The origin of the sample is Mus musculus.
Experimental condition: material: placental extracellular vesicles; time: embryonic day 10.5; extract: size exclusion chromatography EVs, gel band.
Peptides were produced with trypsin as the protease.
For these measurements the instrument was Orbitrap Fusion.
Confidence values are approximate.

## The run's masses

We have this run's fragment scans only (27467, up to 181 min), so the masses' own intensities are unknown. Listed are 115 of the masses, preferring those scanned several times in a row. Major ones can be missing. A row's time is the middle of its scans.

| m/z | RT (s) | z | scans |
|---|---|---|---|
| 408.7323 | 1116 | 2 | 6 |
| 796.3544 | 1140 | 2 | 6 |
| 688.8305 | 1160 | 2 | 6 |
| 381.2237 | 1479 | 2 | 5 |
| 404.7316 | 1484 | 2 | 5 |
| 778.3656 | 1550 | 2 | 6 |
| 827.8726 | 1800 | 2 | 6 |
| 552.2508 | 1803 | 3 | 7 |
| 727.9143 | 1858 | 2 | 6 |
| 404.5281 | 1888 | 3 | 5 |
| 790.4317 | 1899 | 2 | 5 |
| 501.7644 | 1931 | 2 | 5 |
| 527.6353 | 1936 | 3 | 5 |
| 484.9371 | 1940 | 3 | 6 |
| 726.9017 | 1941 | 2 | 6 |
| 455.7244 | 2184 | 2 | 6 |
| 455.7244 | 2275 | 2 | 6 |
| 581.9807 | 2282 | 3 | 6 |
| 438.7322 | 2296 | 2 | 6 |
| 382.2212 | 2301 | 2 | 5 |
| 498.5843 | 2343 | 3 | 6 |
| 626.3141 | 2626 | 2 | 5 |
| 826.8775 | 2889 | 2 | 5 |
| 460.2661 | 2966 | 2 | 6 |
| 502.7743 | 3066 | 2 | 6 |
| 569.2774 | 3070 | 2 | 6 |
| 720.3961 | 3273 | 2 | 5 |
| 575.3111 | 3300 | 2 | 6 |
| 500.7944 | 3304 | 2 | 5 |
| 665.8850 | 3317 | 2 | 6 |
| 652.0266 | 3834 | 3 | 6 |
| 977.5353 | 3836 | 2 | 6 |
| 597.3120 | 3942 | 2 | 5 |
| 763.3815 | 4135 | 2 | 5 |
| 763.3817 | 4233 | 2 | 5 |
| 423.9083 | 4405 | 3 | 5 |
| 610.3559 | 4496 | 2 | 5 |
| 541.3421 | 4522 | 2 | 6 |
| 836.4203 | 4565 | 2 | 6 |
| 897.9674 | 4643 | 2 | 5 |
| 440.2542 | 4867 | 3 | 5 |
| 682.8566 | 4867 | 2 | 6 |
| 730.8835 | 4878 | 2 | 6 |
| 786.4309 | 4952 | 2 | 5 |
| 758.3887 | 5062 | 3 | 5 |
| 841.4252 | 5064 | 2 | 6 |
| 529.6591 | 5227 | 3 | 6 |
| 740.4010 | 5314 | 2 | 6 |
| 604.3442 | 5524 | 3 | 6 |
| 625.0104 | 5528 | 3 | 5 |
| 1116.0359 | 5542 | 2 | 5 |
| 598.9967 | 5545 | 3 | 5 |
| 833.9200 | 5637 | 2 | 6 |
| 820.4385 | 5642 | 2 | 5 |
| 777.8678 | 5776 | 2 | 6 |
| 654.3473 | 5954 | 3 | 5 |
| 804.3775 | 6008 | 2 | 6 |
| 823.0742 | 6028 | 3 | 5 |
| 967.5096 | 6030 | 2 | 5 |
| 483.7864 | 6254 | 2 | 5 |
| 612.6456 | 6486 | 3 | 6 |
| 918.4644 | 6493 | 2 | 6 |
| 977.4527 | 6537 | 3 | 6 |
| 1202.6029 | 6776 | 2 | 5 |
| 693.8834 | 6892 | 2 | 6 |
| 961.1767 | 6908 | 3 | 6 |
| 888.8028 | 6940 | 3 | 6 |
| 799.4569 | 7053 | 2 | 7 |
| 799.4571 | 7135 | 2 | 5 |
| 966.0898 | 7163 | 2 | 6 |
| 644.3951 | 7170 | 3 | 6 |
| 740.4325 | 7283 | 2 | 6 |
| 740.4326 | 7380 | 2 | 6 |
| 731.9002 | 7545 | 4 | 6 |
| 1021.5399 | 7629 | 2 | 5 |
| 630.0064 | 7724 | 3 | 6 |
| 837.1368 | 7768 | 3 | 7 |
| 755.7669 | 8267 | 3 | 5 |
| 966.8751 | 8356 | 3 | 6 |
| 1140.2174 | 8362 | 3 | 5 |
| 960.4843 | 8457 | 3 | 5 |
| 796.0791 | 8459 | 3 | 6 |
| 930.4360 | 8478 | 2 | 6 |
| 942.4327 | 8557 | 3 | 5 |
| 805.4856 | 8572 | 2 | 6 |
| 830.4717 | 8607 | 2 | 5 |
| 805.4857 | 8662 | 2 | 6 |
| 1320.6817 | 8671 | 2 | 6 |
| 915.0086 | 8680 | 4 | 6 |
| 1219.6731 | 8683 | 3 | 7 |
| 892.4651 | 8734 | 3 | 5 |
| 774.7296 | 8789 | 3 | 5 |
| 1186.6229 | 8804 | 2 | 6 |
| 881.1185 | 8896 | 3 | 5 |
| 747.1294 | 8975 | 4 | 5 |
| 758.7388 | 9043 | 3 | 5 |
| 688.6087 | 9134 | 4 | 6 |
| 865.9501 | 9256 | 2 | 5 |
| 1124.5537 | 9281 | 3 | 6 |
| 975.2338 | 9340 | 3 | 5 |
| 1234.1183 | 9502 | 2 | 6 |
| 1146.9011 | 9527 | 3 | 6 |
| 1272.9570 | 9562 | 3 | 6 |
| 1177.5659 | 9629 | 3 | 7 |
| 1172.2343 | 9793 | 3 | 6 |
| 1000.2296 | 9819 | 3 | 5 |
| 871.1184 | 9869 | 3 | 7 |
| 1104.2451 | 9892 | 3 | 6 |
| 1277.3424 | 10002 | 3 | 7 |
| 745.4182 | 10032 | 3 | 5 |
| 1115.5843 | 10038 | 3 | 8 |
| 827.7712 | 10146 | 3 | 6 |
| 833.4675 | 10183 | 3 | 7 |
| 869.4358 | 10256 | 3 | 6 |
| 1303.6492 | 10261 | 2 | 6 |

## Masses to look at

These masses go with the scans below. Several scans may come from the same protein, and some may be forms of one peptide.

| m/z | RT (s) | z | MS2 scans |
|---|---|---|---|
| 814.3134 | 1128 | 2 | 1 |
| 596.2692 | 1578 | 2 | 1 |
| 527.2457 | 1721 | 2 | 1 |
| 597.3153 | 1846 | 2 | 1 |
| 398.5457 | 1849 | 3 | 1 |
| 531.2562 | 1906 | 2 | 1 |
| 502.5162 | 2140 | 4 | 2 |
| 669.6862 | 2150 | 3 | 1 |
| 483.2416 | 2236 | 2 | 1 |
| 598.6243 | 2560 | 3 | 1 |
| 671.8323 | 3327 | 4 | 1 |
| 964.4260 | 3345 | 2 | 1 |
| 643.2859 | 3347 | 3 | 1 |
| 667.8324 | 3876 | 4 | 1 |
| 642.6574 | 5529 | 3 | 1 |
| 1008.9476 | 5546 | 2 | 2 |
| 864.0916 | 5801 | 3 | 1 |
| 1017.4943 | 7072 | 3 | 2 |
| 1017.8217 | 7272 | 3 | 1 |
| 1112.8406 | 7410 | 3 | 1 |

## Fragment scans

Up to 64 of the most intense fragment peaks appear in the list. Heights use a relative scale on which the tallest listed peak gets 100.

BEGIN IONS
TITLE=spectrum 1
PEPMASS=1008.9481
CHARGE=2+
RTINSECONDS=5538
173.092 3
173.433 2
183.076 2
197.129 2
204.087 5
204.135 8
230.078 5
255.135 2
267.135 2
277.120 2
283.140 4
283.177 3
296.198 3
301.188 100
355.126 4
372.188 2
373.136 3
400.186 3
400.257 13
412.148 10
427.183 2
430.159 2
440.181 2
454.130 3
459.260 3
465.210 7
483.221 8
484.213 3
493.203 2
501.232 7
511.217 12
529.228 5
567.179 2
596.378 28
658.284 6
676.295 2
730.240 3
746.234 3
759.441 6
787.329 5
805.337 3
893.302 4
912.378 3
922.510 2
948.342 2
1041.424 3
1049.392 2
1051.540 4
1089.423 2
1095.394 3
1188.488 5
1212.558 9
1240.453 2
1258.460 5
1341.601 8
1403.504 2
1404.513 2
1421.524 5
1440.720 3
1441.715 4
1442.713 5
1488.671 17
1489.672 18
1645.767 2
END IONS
Ranking: {"EAGDGVFEC[+58.0055]EYYPVVPGK": "fairly confident, 90%"}
Protein: Filamin-C (Flnc, Q8VHX6)
Fragment ions:
a2	173.09
b2-H2O	183.08
internal PV	197.13
y2	204.14
internal GDG	230.08
internal FE	277.12
y3-H2O	283.18
internal PVV	296.20
y3	301.19
b4-H2O	355.13
b4	373.14
y4	400.26
b5-H2O	412.15
b5	430.16
internal C[+58.0055]EY	454.13
internal YPVV	459.26
a6	501.23
b6-H2O	511.22
b6	529.23
internal FEC[+58.0055]E	567.18
y6	596.38
b7-H2O	658.28
b7	676.30
y7	759.44
b8-H2O	787.33
b8	805.34
y8	922.51
b9-H2O	948.34
y9	1051.54
b10	1095.39
y10	1212.56
b11-H2O	1240.45
b11	1258.46
y11	1341.60
b12-H2O	1403.50
b12-H2O isotope	1404.51
b12	1421.52
y12	1488.67
y12 isotope	1489.67

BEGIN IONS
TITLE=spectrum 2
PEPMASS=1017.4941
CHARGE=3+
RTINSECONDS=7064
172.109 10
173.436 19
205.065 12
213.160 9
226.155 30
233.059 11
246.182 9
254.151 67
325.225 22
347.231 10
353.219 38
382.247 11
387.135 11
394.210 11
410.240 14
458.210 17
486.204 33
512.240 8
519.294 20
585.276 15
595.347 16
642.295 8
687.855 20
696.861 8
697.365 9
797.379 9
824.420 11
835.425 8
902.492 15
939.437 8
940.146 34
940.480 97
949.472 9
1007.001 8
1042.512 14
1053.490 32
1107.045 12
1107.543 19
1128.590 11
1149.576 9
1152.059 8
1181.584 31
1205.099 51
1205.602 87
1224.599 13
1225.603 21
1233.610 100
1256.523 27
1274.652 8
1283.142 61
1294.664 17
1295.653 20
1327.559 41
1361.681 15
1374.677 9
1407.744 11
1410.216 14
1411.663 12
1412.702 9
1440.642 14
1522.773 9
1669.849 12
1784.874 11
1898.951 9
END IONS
Ranking: {"C[+58.0055]APGVVGPVEADIDFDIIKNDNDTFTVK": "fairly confident, 90%"}
Protein: Filamin-C (Flnc, Q8VHX6)
Fragment ions:
a2	205.07
b2	233.06
y2	246.18
internal PGV	254.15
y3	347.23
internal PGVV	353.22
b4	387.14
internal PGVVG	410.24
a5	458.21
b5	486.20
internal PVEAD	512.24
b6	585.28
y5	595.35
b7	642.30
y7	824.42
y14++	835.43
y8	939.44
y26+++	940.15
y16-H2O++	940.48
y16++	949.47
y17++	1007.00
y18++	1042.51
y9	1053.49
y19++	1107.05
y19++ isotope	1107.54
y10	1181.58
y21++	1205.10
y21++ isotope	1205.60
y22-H2O++	1224.60
y22++	1233.61
y23++	1283.14
y11	1294.66
y11 isotope	1295.65
y12	1407.74
y13	1522.77
y14	1669.85
y15	1784.87

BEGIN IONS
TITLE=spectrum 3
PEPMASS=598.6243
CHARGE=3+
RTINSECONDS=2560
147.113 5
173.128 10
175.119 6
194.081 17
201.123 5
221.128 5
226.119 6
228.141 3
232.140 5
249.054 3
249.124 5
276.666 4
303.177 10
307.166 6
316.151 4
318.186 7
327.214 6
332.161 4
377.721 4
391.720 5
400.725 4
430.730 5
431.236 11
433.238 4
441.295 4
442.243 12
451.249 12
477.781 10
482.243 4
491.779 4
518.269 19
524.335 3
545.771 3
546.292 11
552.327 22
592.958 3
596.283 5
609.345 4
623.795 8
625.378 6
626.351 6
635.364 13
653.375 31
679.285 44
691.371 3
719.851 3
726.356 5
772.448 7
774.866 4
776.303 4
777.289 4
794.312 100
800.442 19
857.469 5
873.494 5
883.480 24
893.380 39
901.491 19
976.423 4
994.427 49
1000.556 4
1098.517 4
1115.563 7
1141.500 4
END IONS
Ranking: {"ARVPQTFTVDC[+58.0055]SQAGR": "fairly confident, 90%"}
Protein: Filamin-C (Flnc, Q8VHX6)
Fragment ions:
internal TV-CO	173.13
y1	175.12
internal TV	201.12
internal TF-CO	221.13
internal PQ	226.12
y2	232.14
internal C[+58.0055]S	249.05
internal TF	249.12
b5++	276.67
y3	303.18
internal TVD	316.15
b6-H2O++	318.19
b3	327.21
b7-H2O++	391.72
b7++	400.73
y4	431.24
b8-H2O++	442.24
b8++	451.25
b9-H2O++	491.78
y5	518.27
a5	524.34
b5	552.33
a6	625.38
b6-H2O	635.36
b6	653.38
y6	679.29
a7	772.45
y14-H2O++	774.87
y7-H2O	776.30
y7-NH3	777.29
y7	794.31
b7	800.44
a8	873.49
b8-H2O	883.48
y8	893.38
b8	901.49
y9-H2O	976.42
y9	994.43
b9	1000.56
y10	1141.50

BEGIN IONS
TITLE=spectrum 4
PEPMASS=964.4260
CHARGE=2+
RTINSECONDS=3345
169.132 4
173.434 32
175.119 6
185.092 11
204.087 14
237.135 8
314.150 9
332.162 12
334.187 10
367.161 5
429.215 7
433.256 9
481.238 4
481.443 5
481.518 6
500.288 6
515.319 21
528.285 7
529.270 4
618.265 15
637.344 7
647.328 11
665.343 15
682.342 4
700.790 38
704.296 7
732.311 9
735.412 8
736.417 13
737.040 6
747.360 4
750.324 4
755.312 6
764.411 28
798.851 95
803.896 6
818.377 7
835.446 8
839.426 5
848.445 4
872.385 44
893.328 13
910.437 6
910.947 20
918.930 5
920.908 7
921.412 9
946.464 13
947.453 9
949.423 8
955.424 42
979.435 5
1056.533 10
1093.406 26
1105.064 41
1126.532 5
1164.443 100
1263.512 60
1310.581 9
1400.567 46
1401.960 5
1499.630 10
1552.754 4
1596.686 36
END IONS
Ranking: {"SPFPVHVAEAC[+58.0055]NPNAC[+58.0055]R": "fairly confident, 90%"}
Protein: Filamin-C (Flnc, Q8VHX6)
Fragment ions:
y1	175.12
b2	185.09
internal VH	237.14
b3-H2O	314.15
b3	332.16
internal PVH	334.19
b4	429.22
internal PVHV	433.26
a5	500.29
b5	528.29
y5	618.27
a6	637.34
b6-H2O	647.33
b6	665.34
y12++	700.79
y6	732.31
a7	736.42
y13++	750.32
b7	764.41
y14++	798.85
b8	835.45
y15++	872.39
y7	893.33
y16++	920.91
y16++ isotope	921.41
p-H2O++	955.42
y9	1093.41
y10	1164.44
y11	1263.51
b12	1310.58
y12	1400.57
y13	1499.63
y14	1596.69

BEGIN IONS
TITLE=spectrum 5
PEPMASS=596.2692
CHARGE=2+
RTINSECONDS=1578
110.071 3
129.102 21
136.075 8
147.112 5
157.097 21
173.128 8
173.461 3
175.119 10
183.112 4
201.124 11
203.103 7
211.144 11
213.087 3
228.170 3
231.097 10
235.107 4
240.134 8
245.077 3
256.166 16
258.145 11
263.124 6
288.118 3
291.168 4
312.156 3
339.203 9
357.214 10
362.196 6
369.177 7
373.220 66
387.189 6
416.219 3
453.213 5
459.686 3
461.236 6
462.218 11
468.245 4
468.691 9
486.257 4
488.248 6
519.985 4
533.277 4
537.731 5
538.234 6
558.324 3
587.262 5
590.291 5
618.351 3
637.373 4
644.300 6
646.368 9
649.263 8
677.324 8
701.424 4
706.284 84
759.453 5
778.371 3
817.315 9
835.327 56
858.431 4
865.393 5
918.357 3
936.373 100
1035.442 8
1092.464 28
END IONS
Ranking: {"VGVTEGC[+58.0055]DPTR": "fairly confident, 90%"}
Protein: Filamin-C (Flnc, Q8VHX6)
Fragment ions:
a2	129.10
b2	157.10
internal VT-CO	173.13
y1	175.12
internal VT-H2O	183.11
internal VT	201.12
internal TE-CO	203.10
internal DP	213.09
a3	228.17
internal TE	231.10
internal GVT-H2O	240.13
b3	256.17
internal GVT	258.15
internal TEG	288.12
b4-H2O	339.20
b4	357.21
y3	373.22
internal GVTE	387.19
y8-H2O++	459.69
b5-H2O	468.25
y8++	468.69
b5	486.26
y4	488.25
y10-H2O++	537.73
y10-H2O++ isotope	538.23
p-H2O++	587.26
y5	649.26
y6	706.28
y7-H2O	817.32
y7	835.33
y8-H2O	918.36
y8	936.37
y9	1035.44
y10	1092.46
Apparently also in the isolation window: IPAHQVLYSTSGGNASGK [z=3] - y1 147.11, b2 211.14, y3 291.17, y6 533.28, y7 590.29, b6 646.37, y8 677.32, b7 759.45, y9 778.37, y10 865.39

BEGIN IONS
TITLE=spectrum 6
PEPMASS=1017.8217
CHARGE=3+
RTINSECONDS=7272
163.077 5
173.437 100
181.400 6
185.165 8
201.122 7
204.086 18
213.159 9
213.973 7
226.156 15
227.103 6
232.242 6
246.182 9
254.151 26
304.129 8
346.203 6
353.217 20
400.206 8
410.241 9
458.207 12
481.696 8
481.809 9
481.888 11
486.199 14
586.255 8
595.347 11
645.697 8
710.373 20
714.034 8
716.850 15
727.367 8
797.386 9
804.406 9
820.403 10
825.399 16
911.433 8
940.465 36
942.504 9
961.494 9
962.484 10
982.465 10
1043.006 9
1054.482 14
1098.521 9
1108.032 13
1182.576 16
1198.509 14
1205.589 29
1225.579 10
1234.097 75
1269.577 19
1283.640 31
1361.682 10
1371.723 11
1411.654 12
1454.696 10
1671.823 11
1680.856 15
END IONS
Against scan 2, this peptide measures about 0.98 Da heavier. Recurring here: scan 2's b5, y2 and y5. Moved by the same mass, divided by the ion's charge: scan 2's y7 to 825.40, y9 to 1054.48, y10 to 1182.58, y18++ to 1043.01, y21++ to 1205.59.
Ranking: {"C[+58.0055]APGVVGPVEADIDFDIIKNDN[+0.9840]DTFTVK": "fairly confident, 85%"}
Protein: Filamin-C (Flnc, Q8VHX6)
Fragment ions:
y2	246.18
internal PGV	254.15
internal PGVV	353.22
internal PGVVG	410.24
a5	458.21
b5	486.20
y5	595.35
y6	710.37
b9-H2O	820.40
y7	825.40
y26+++	940.47
y18++	1043.01
y9	1054.48
y19-H2O++	1098.52
y10	1182.58
y21++	1205.59
y22-NH3++	1225.58
y22++	1234.10
y23++	1283.64
y25++	1361.68

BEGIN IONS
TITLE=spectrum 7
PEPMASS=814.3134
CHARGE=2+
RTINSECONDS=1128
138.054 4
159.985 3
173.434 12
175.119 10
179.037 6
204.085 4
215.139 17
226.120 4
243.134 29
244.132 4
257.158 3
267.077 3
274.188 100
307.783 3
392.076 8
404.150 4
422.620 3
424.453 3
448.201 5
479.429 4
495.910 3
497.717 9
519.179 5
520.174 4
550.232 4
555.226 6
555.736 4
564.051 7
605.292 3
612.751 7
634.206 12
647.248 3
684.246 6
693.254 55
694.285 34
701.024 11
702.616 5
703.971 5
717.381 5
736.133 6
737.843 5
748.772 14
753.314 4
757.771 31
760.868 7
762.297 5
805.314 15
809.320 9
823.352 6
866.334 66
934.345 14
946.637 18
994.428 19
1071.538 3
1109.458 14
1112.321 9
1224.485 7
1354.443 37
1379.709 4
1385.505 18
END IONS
Ranking: {"IEC[+58.0055]DDKGDGSC[+58.0055]DVR": "fairly confident, 90%"}
Protein: Filamin-C (Flnc, Q8VHX6) (or a close relative)
Fragment ions:
y1	175.12
a2	215.14
b2	243.13
internal DK	244.13
y2-NH3	257.16
y2	274.19
internal C[+58.0055]DD	392.08
b3	404.15
y9++	497.72
b4	519.18
internal C[+58.0055]DDK	520.17
y4	550.23
y10++	555.23
y10++ isotope	555.74
y11++	612.75
b5	634.21
y12-H2O++	684.25
y12++	693.25
y6	694.29
y13-H2O++	748.77
y13++	757.77
b6	762.30
p-H2O++	805.31
y7	809.32
y8	866.33
b8	934.35
y9	994.43
y10	1109.46
y11	1224.49
b12	1354.44
y12	1385.51

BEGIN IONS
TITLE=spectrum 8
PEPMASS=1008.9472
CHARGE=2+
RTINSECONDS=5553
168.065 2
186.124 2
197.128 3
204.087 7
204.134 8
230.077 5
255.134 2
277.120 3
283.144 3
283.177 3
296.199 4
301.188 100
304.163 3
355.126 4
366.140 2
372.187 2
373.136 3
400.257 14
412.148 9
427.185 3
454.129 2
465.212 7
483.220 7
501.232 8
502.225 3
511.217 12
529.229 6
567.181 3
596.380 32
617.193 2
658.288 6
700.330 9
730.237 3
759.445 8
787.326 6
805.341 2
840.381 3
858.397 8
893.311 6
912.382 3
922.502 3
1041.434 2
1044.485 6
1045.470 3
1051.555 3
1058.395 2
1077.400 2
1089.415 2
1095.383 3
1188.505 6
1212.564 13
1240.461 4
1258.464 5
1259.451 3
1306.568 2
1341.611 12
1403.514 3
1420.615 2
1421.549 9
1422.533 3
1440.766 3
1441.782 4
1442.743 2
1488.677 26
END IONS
Same precursor as scan 1 and at about the same time. The peaks in common include that scan's y4, y6, y7, y8, y9, y10, y11 and y12.
Ranking: {"EAGDGVFEC[+58.0055]EYYPVVPGK": "fairly confident, 90%"}
Protein: Filamin-C (Flnc, Q8VHX6)
Fragment ions:
y2-H2O	186.12
internal PV	197.13
y2	204.13
internal GDG	230.08
internal FE	277.12
y3-H2O	283.18
internal PVV	296.20
y3	301.19
internal GVF	304.16
b4-H2O	355.13
b4	373.14
y4	400.26
b5-H2O	412.15
internal C[+58.0055]EY	454.13
a6	501.23
b6-H2O	511.22
b6	529.23
internal FEC[+58.0055]E	567.18
y6	596.38
internal C[+58.0055]EYY	617.19
b7-H2O	658.29
y7	759.45
b8-H2O	787.33
b8	805.34
y8	922.50
y9	1051.56
b10-H2O	1077.40
y10	1212.56
b11-H2O	1240.46
b11	1258.46
b11 isotope	1259.45
y11	1341.61
b12-H2O	1403.51
y12	1488.68

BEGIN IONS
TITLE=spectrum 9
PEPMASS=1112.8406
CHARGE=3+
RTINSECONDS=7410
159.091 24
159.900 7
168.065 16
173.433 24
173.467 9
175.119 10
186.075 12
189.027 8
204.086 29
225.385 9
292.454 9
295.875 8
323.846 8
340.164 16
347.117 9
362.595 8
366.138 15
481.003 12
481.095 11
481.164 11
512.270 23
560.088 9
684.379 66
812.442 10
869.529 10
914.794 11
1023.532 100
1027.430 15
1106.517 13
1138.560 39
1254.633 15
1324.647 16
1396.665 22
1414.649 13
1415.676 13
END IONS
Ranking: {"ALGALVDNC[+58.0055]APGLC[+58.0055]PDWEAWDPNQPVQNAR": "tentative, 60%"}
Protein: Filamin-C (Flnc, Q8VHX6), if the peptide is right
Fragment ions:
Imm-W	159.09
y1	175.12
internal PNQ	340.16
y9++	512.27
y6	684.38
y7	812.44
y9	1023.53
y10	1138.56
y11	1324.65
b14	1414.65

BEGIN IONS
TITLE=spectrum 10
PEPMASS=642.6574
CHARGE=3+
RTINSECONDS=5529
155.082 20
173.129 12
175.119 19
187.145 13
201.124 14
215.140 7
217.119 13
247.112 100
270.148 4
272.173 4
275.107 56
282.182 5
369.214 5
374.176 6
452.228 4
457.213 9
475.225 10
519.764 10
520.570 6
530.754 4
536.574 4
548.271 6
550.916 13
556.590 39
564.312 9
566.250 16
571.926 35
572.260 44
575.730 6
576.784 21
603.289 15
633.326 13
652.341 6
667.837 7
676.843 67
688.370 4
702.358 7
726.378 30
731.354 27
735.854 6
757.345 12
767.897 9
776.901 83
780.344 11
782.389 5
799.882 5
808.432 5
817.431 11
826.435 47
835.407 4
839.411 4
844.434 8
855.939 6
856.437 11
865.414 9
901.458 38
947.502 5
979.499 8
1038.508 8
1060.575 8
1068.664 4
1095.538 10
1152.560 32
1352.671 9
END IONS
Ranking: {"C[+58.0055]LVTVSIGGHGLGAC[+58.0055]LGPR": "fairly confident, 90%"}
Protein: Filamin-C (Flnc, Q8VHX6)
Fragment ions:
internal GP	155.08
internal VT-CO	173.13
y1	175.12
internal VT	201.12
a2	247.11
y2	272.17
b2	275.11
b3	374.18
b4-H2O	457.21
b4	475.23
y10++	519.76
y11++	548.27
y12++	576.78
y5	603.29
y13++	633.33
y14-H2O++	667.84
y14++	676.84
y15++	726.38
y7	731.35
y16-H2O++	767.90
y16++	776.90
y17-H2O++	817.43
y17++	826.44
y8	844.43
y9	901.46
y10	1038.51
y11	1095.54
y12	1152.56
y14	1352.67

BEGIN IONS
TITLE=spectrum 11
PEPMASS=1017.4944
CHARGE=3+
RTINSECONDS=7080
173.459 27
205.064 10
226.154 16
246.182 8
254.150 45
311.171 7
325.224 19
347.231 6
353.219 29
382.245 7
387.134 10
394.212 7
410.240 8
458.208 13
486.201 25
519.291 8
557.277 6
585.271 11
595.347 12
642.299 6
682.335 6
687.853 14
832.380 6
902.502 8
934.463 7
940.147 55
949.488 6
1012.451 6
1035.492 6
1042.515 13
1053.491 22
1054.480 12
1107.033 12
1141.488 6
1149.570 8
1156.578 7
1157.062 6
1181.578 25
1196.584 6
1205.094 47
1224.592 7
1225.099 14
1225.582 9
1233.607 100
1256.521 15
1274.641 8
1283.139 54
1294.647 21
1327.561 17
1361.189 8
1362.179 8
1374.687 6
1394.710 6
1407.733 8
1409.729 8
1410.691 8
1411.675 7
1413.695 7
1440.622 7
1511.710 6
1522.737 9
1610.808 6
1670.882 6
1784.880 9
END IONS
Same precursor as scan 2 and at about the same time. Shared peaks include that scan's y15, y16++, y18++, y19++, y21++, y22++, y23++ and y26+++.
Ranking: {"C[+58.0055]APGVVGPVEADIDFDIIKNDNDTFTVK": "fairly confident, 90%"}
Protein: Filamin-C (Flnc, Q8VHX6)
Fragment ions:
a2	205.06
y2	246.18
internal PGV	254.15
y3	347.23
internal PGVV	353.22
b4	387.13
internal PGVVG	410.24
a5	458.21
b5	486.20
a6	557.28
b6	585.27
y5	595.35
b7	642.30
y26+++	940.15
y16++	949.49
y9-H2O	1035.49
y18++	1042.52
y9	1053.49
y9 isotope	1054.48
y19++	1107.03
y20++	1156.58
y20++ isotope	1157.06
y10	1181.58
y21-NH3++	1196.58
y21++	1205.09
y22-H2O++	1224.59
y22-NH3++	1225.10
y22-NH3++ isotope	1225.58
y22++	1233.61
y23-NH3++	1274.64
y23++	1283.14
y11	1294.65
y25++	1361.19
y12	1407.73
y26++	1409.73
y15	1784.88

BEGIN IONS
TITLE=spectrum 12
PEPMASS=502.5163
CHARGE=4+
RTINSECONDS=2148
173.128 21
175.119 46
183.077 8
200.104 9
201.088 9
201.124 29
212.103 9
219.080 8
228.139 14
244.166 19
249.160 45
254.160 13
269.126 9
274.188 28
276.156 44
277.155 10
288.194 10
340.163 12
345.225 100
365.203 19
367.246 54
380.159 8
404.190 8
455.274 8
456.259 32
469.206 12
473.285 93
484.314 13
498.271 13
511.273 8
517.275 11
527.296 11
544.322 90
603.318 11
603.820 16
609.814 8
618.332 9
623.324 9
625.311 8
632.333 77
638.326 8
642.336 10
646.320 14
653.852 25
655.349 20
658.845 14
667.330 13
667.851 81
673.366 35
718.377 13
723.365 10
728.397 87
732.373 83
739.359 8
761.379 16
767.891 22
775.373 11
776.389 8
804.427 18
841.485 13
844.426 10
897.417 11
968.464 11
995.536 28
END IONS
Ranking: {"RPIPC[+58.0055]KLEPGGGAEAQAVR": "fairly confident, 90%"}
Protein: Filamin-C (Flnc, Q8VHX6)
Fragment ions:
y1	175.12
internal AE-H2O	183.08
internal AQ	200.10
internal AE	201.09
internal PGG	212.10
b2	254.16
internal PGGG	269.13
y2	274.19
internal PGGGA	340.16
y3	345.23
b3	367.25
y4-H2O	455.27
y4-NH3	456.26
internal PIPC[+58.0055]	469.21
y4	473.29
b8++	498.27
y5-NH3	527.30
y5	544.32
b11++	603.82
b12-H2O++	623.32
b5	625.31
b12++	632.33
y6-H2O	655.35
b13-H2O++	658.85
b13++	667.85
y6	673.37
b14-H2O++	723.37
b14++	732.37
b15++	767.89
b8	995.54

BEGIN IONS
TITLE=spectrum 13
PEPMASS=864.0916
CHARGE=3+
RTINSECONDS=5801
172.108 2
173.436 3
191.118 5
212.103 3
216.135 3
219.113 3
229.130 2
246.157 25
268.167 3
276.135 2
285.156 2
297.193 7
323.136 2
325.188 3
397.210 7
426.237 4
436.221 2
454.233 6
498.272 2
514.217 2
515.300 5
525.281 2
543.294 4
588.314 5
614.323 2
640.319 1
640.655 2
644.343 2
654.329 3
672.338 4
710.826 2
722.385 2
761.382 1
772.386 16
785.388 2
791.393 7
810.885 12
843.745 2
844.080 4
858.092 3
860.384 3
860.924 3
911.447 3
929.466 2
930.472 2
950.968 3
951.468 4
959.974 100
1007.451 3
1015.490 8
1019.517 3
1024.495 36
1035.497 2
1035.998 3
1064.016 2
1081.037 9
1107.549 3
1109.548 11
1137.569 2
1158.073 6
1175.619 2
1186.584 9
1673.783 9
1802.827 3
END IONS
Ranking: {"AFGPGLEPTGC[+58.0055]IVDRPAEFTIDAR": "fairly confident, 90%"}
Protein: Filamin-C (Flnc, Q8VHX6)
Fragment ions:
a2	191.12
internal GPG	212.10
b2	219.11
y2-NH3	229.13
y2	246.16
internal PGL	268.17
b3	276.14
internal GPGL	325.19
internal PGLE	397.21
a6	515.30
b6-H2O	525.28
b6	543.29
y10++	588.31
a7	644.34
b7-H2O	654.33
b7	672.34
y6	722.39
y21+++	772.39
y22+++	791.39
p-H2O+++	858.09
y15++	860.92
y16++	911.45
y17-H2O++	950.97
y17-NH3++	951.47
y17++	959.97
y18-H2O++	1015.49
y9	1019.52
y18++	1024.50
y19++	1081.04
y20++	1109.55
y21++	1158.07
y10	1175.62
y22++	1186.58

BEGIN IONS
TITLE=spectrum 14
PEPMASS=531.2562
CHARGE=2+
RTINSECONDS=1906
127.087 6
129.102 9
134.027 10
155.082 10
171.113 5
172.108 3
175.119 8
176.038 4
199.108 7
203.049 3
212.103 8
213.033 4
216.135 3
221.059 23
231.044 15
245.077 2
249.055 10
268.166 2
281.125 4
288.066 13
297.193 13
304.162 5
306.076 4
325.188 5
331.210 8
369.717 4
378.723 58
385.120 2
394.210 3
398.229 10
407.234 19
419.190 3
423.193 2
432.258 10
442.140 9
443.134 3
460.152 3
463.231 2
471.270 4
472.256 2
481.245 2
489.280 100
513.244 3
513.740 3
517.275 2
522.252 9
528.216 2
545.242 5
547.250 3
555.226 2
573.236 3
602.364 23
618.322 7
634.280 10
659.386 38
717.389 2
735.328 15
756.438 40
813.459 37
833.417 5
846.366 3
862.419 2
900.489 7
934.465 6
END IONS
Ranking: {"C[+58.0055]SGPGLGTGVR": "fairly confident, 90%"}
Protein: Filamin-C (Flnc, Q8VHX6)
Fragment ions:
internal GP-CO	127.09
a1	134.03
internal GP	155.08
internal GL	171.11
y1	175.12
internal GPG	212.10
a2	221.06
b2-H2O	231.04
b2	249.06
internal PGL	268.17
b3-H2O	288.07
b3	306.08
internal GPGL	325.19
y3	331.21
y8-H2O++	369.72
y8++	378.72
b4-H2O	385.12
y9-H2O++	398.23
y9++	407.23
y4	432.26
b5-H2O	442.14
b5	460.15
y5-H2O	471.27
y5-NH3	472.26
y5	489.28
p-H2O++	522.25
a6	545.24
b6-H2O	555.23
b6	573.24
y6	602.36
y7	659.39
y8	756.44
y9	813.46
y10	900.49

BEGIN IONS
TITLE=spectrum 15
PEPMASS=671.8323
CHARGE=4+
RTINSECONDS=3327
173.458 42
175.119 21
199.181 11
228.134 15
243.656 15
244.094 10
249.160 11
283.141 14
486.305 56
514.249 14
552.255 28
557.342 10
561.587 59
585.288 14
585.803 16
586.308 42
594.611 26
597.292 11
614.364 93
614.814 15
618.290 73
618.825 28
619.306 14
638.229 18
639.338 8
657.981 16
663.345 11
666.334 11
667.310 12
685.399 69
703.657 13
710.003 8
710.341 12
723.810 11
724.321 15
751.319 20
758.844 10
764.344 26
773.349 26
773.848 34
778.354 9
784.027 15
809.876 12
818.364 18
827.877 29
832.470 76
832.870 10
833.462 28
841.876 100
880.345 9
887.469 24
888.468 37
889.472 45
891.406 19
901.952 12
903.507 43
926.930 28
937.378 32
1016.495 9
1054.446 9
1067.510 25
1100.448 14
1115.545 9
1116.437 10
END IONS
Ranking: {"C[+58.0055]TYRPVM[+15.9949]EGPHTVHVAFAGAPITR": "fairly confident, 90%"}
Protein: Filamin-C (Flnc, Q8VHX6)
Fragment ions:
y1	175.12
y4++	243.66
y4	486.31
y5	557.34
b14+++	561.59
b15+++	594.61
y6	614.36
b16+++	618.29
b17+++	667.31
y7	685.40
b19+++	710.00
b19+++ isotope	710.34
b12++	723.81
b12++ isotope	724.32
b13-H2O++	764.34
b13++	773.35
b13++ isotope	773.85
b6	778.35
y8	832.47
b14-H2O++	832.87
y8 isotope	833.46
b14++	841.88
b15++	891.41
y9	903.51
b16++	926.93
b8	1054.45

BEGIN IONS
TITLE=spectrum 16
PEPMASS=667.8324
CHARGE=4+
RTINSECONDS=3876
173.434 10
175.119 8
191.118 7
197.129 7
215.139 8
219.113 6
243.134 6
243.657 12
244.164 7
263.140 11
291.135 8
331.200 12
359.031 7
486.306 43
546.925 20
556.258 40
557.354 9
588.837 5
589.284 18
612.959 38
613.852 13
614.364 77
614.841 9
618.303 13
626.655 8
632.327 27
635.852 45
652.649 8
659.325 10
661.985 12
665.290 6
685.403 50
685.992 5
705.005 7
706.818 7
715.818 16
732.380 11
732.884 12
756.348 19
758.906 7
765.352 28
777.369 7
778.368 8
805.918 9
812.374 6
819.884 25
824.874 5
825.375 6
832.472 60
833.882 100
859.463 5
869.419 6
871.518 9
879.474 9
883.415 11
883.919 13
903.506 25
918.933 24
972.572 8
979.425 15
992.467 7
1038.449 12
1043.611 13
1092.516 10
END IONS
Against scan 15, this peptide measures about 16.00 Da lighter. Recurring here: that scan's b6, y1, y4, y4++, y6, y7, y8 and y9. Shifted by that mass, divided by the ion's charge: that scan's b8 to 1038.45, b12++ to 715.82, b13++ to 765.35, b14++ to 833.88, b14+++ to 556.26.
Ranking: {"C[+58.0055]TYRPVMEGPHTVHVAFAGAPITR": "fairly confident, 90%"}
Protein: Filamin-C (Flnc, Q8VHX6)
Fragment ions:
y1	175.12
internal AF-CO	191.12
internal PV	197.13
internal IT	215.14
internal AF	219.11
y4++	243.66
y4	486.31
b14+++	556.26
b15+++	589.28
b16+++	612.96
y6	614.36
b17+++	661.99
b11++	665.29
y7	685.40
b12-H2O++	706.82
b12++	715.82
b13-H2O++	756.35
b13++	765.35
b6	778.37
b14-H2O++	824.87
b14-NH3++	825.38
y8	832.47
b14++	833.88
b15++	883.42
b15++ isotope	883.92
y9	903.51
b16++	918.93
b17++	992.47
b8	1038.45

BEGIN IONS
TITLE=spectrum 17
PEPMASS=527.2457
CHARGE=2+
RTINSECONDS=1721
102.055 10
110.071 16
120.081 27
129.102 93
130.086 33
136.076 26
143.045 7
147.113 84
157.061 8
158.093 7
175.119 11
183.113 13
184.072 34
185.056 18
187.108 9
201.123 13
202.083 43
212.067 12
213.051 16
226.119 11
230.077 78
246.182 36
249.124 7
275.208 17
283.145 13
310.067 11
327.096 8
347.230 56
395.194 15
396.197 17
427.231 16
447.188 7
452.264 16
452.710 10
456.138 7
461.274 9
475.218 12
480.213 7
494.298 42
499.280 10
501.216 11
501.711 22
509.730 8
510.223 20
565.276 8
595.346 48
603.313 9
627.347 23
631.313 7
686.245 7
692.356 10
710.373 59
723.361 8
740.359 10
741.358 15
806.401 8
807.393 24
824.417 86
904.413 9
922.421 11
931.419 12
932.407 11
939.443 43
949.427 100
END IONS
Compared with scan 2, this peptide measures about 1996.98 Da lighter. Shared peaks include that scan's y2, y3, y5, y7 and y8.
Ranking: {"NDNDTFTVK": "confident, 99%"}
Protein: Filamin-C (Flnc, Q8VHX6) (or a close relative)
Fragment ions:
Imm-F	120.08
y1-H2O	129.10
y1-NH3	130.09
y1	147.11
internal TV-H2O	183.11
internal TV	201.12
a2	202.08
b2-H2O	212.07
b2-NH3	213.05
b2	230.08
y2	246.18
internal TF	249.12
b3-NH3	327.10
y3	347.23
y4	494.30
y5	595.35
y6-H2O	692.36
y6	710.37
y7-H2O	806.40
y7-NH3	807.39
y7	824.42
y8-NH3	922.42
y8	939.44

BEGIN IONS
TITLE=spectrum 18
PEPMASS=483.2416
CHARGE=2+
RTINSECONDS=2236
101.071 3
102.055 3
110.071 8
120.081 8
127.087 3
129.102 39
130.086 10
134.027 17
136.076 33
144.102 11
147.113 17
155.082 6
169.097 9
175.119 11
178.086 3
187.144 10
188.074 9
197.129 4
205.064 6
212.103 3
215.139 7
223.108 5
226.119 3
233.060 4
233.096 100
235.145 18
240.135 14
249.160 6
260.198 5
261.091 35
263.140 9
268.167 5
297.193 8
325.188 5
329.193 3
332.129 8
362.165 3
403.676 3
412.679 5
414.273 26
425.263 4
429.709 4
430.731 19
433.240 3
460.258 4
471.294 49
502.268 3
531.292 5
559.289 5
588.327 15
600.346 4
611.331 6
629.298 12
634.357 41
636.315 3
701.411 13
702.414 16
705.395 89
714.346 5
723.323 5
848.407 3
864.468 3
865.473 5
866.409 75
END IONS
Ranking: {"VC[+58.0055]AYGPGLK": "fairly confident, 90%"}
Protein: Filamin-C (Flnc, Q8VHX6)
Fragment ions:
internal GP-CO	127.09
y1-H2O	129.10
y1-NH3	130.09
Imm-Y	136.08
y1	147.11
internal GP	155.08
internal C[+58.0055]A-CO	205.06
internal GPG	212.10
internal C[+58.0055]A	233.06
a2	233.10
y2	260.20
b2	261.09
internal PGL	268.17
internal GPGL	325.19
b3	332.13
y4	414.27
y5	471.29
y6	634.36
y7	705.40
y8	866.41

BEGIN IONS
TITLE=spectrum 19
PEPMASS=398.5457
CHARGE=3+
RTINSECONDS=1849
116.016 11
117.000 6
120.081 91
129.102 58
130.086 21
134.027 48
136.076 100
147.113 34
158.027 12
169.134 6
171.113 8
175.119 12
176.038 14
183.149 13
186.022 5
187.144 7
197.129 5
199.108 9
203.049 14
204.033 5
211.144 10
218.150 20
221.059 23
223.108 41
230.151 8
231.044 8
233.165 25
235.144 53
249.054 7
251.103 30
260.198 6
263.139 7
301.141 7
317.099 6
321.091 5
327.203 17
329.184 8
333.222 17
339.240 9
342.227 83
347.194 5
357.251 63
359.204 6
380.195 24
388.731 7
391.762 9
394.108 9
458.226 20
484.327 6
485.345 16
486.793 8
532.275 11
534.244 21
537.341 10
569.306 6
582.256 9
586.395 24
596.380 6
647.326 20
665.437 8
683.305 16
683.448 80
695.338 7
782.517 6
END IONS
Ranking: {"C[+58.0055]SYVPTKPIK": "fairly confident, 90%"}
Protein: Filamin-C (Flnc, Q8VHX6)
Fragment ions:
y1-H2O	129.10
y1-NH3	130.09
a1	134.03
Imm-Y	136.08
y1	147.11
internal VP-CO	169.13
internal PT-CO	171.11
internal PI-CO	183.15
internal VP	197.13
internal PT	199.11
internal PI	211.14
a2	221.06
internal SY-CO	223.11
internal TK	230.15
b2-H2O	231.04
internal YV-CO	235.14
b2	249.05
internal SY	251.10
y2	260.20
internal YV	263.14
internal PTK	327.20
y6-H2O++	333.22
y3-H2O	339.24
y6++	342.23
y3	357.25
y7++	391.76
b3-H2O	394.11
y4	485.35
internal PTKPI	537.34
y5	586.40
y6-H2O	665.44
y6	683.45
y7	782.52

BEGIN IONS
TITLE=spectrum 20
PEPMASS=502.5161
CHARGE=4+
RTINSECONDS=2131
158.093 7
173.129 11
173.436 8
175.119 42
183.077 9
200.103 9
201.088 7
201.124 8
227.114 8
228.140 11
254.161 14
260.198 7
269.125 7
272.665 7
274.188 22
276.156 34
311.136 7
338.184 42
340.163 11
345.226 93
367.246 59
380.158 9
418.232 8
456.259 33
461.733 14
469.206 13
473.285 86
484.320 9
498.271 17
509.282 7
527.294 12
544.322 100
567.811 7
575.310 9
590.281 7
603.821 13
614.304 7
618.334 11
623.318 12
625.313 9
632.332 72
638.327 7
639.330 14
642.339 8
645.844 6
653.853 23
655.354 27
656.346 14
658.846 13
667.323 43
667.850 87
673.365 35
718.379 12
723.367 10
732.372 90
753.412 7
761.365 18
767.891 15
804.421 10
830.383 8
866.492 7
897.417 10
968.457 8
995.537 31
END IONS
The same precursor as scan 12 and at about the same time. Shared peaks include scan 12's b14++, b15++, y1, y2, y3, y4, y5 and y6.
Ranking: {"RPIPC[+58.0055]KLEPGGGAEAQAVR": "fairly confident, 90%"}
Protein: Filamin-C (Flnc, Q8VHX6)
Fragment ions:
y1-NH3	158.09
y1	175.12
internal AE-H2O	183.08
internal AQ	200.10
internal AE	201.09
b2	254.16
internal PGGG	269.13
y5++	272.67
y2	274.19
internal PGGGA	340.16
y3	345.23
b3	367.25
y4-NH3	456.26
internal PIPC[+58.0055]	469.21
y4	473.29
b8++	498.27
y5-NH3	527.29
y5	544.32
b10++	575.31
b11++	603.82
b5	625.31
b12++	632.33
y6-H2O	655.35
y6-H2O isotope	656.35
b13-H2O++	658.85
b13++	667.85
y6	673.37
b14-H2O++	723.37
b14++	732.37
b6	753.41
b15++	767.89
b7	866.49
b8	995.54

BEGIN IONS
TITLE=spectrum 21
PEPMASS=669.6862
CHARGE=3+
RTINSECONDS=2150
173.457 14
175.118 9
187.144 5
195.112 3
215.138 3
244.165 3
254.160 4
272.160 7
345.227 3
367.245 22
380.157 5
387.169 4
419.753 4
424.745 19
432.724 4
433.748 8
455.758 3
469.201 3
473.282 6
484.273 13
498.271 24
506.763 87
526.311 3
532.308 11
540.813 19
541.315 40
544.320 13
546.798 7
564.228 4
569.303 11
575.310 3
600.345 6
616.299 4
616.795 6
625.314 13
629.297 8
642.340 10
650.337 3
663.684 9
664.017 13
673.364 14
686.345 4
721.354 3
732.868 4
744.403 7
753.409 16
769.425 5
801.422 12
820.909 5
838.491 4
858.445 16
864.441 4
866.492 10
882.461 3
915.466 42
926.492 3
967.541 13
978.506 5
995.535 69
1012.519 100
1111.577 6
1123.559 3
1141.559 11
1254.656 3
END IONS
The same neutral mass as scan 12, in a different charge state and at about the same time. Shared peaks include scan 12's b5, b8, b8++, y1, y3, y4, y5 and y6.
Ranking: {"RPIPC[+58.0055]KLEPGGGAEAQAVR": "fairly confident, 90%"}
Protein: Filamin-C (Flnc, Q8VHX6)
Fragment ions:
y1	175.12
b2	254.16
y3	345.23
b3	367.25
internal PC[+58.0055]K	387.17
b7-H2O++	424.75
b7++	433.75
internal PGGGAE	469.20
y4	473.28
b8++	498.27
y11++	506.76
y5	544.32
b9++	546.80
b10++	575.31
b5	625.31
internal PC[+58.0055]KLE	629.30
p-H2O+++	663.68
p-NH3+++	664.02
y6	673.36
y7	744.40
b6	753.41
y8	801.42
y16++	820.91
a7	838.49
y9	858.45
b7	866.49
y10	915.47
a8	967.54
b8-NH3	978.51
b8	995.54
y11	1012.52
y12-H2O	1123.56
y12	1141.56
y13	1254.66

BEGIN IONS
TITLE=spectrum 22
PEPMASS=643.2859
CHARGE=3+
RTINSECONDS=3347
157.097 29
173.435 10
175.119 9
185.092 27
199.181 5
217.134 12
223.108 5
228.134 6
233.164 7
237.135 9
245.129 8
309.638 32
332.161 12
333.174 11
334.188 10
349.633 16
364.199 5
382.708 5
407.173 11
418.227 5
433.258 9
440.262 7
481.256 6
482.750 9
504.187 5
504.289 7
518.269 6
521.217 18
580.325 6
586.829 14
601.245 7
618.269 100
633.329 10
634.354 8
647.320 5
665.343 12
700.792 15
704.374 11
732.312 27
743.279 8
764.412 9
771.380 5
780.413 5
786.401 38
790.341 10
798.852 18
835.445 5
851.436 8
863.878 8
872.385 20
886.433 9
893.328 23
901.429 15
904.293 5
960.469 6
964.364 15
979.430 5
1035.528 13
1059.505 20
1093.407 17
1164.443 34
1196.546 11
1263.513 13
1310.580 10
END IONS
The same neutral mass as scan 4, at another charge and at about the same time. The peaks in common include that scan's y6, y7, y9, y10, y11, y12++, y14++ and y15++.
Ranking: {"SPFPVHVAEAC[+58.0055]NPNAC[+58.0055]R": "fairly confident, 90%"}
Protein: Filamin-C (Flnc, Q8VHX6)
Fragment ions:
a2	157.10
y1	175.12
b2	185.09
internal PF-CO	217.13
internal VH	237.14
internal PF	245.13
y5++	309.64
b3	332.16
b6++	333.17
internal PVH	334.19
b7++	382.71
y3	407.17
b8++	418.23
internal PVHV	433.26
internal FPVH	481.26
b9++	482.75
y4-NH3	504.19
internal PVHVA	504.29
b10++	518.27
y4	521.22
y5-NH3	601.25
y5	618.27
internal PVHVAE	633.33
b6	665.34
y12++	700.79
y6	732.31
b7	764.41
y14-NH3++	790.34
y14++	798.85
b8	835.45
y15-NH3++	863.88
y15++	872.39
y7	893.33
y8	964.36
b10	1035.53
y9	1093.41
y10	1164.44
b11	1196.55
y11	1263.51
b12	1310.58

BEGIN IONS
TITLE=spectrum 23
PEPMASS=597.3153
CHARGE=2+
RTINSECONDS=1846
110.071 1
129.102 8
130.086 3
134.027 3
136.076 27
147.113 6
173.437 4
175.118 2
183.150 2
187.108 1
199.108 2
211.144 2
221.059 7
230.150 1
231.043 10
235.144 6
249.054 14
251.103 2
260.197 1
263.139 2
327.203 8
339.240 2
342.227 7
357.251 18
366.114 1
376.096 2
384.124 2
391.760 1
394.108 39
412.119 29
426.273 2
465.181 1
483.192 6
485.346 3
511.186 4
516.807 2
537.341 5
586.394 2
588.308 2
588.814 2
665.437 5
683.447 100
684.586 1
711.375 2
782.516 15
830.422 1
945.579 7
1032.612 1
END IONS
Same neutral mass as scan 19, in a different charge state and at about the same time. Recurring here: scan 19's y2, y3, y4, y5, y6, y6++, y7 and y7++.
Ranking: {"C[+58.0055]SYVPTKPIK": "fairly confident, 90%"}
Protein: Filamin-C (Flnc, Q8VHX6)
Fragment ions:
y1-H2O	129.10
y1-NH3	130.09
a1	134.03
Imm-Y	136.08
y1	147.11
internal PI-CO	183.15
internal PT	199.11
internal PI	211.14
a2	221.06
internal TK	230.15
b2-H2O	231.04
internal YV-CO	235.14
b2	249.05
internal SY	251.10
y2	260.20
internal YV	263.14
internal PTK	327.20
y3-H2O	339.24
y6++	342.23
y3	357.25
a3	384.12
y7++	391.76
b3-H2O	394.11
b3	412.12
internal VPTK	426.27
a4	483.19
y4	485.35
b4	511.19
y9++	516.81
internal PTKPI	537.34
y5	586.39
p-H2O++	588.31
p-H2O++ isotope	588.81
y6-H2O	665.44
y6	683.45
y7	782.52
y8	945.58
y9	1032.61

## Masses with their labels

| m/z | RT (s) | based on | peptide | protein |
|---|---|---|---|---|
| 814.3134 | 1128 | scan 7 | IEC[+58.0055]DDKGDGSC[+58.0055]DVR | Flnc (or a close relative) |
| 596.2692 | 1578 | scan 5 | VGVTEGC[+58.0055]DPTR | Flnc |
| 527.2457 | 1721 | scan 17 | NDNDTFTVK | Flnc (or a close relative) |
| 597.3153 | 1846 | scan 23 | C[+58.0055]SYVPTKPIK | Flnc |
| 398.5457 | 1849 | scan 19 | C[+58.0055]SYVPTKPIK | Flnc |
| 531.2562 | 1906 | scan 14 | C[+58.0055]SGPGLGTGVR | Flnc |
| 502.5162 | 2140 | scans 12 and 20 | RPIPC[+58.0055]KLEPGGGAEAQAVR | Flnc |
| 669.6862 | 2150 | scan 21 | RPIPC[+58.0055]KLEPGGGAEAQAVR | Flnc |
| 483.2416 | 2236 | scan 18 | VC[+58.0055]AYGPGLK | Flnc |
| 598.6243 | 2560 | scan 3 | ARVPQTFTVDC[+58.0055]SQAGR | Flnc |
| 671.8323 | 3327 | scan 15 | C[+58.0055]TYRPVM[+15.9949]EGPHTVHVAFAGAPITR | Flnc |
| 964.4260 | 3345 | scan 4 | SPFPVHVAEAC[+58.0055]NPNAC[+58.0055]R | Flnc |
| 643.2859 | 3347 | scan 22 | SPFPVHVAEAC[+58.0055]NPNAC[+58.0055]R | Flnc |
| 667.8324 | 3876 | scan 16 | C[+58.0055]TYRPVMEGPHTVHVAFAGAPITR | Flnc |
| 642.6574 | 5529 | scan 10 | C[+58.0055]LVTVSIGGHGLGAC[+58.0055]LGPR | Flnc |
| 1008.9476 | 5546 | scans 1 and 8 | EAGDGVFEC[+58.0055]EYYPVVPGK | Flnc |
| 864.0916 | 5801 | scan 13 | AFGPGLEPTGC[+58.0055]IVDRPAEFTIDAR | Flnc |
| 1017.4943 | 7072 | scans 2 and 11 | C[+58.0055]APGVVGPVEADIDFDIIKNDNDTFTVK | Flnc |
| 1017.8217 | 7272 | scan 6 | C[+58.0055]APGVVGPVEADIDFDIIKNDN[+0.9840]DTFTVK | Flnc |
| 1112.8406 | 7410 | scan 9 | ALGALVDNC[+58.0055]APGLC[+58.0055]PDWEAWDPNQPVQNAR (uncertain) | Flnc, if the peptide is right |

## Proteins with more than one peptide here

- Scans 1, 2, 3, 4, 5, 6, 7, 8, 10, 11, 12, 13, 14, 15, 16, 17, 18, 19, 20, 21, 22 and 23: 14 peptides of Filamin-C (Flnc, Q8VHX6). These scans cover residues 439-479, 528-545, 617-630, 673-696, 729-738, 806-833, 1010-1028, 1066-1074, 1343-1353, 1449-1475 and 1640-1658 of its 2726 residues. 2 of the peptides could also come from a close relative. Scan 9 may belong here too.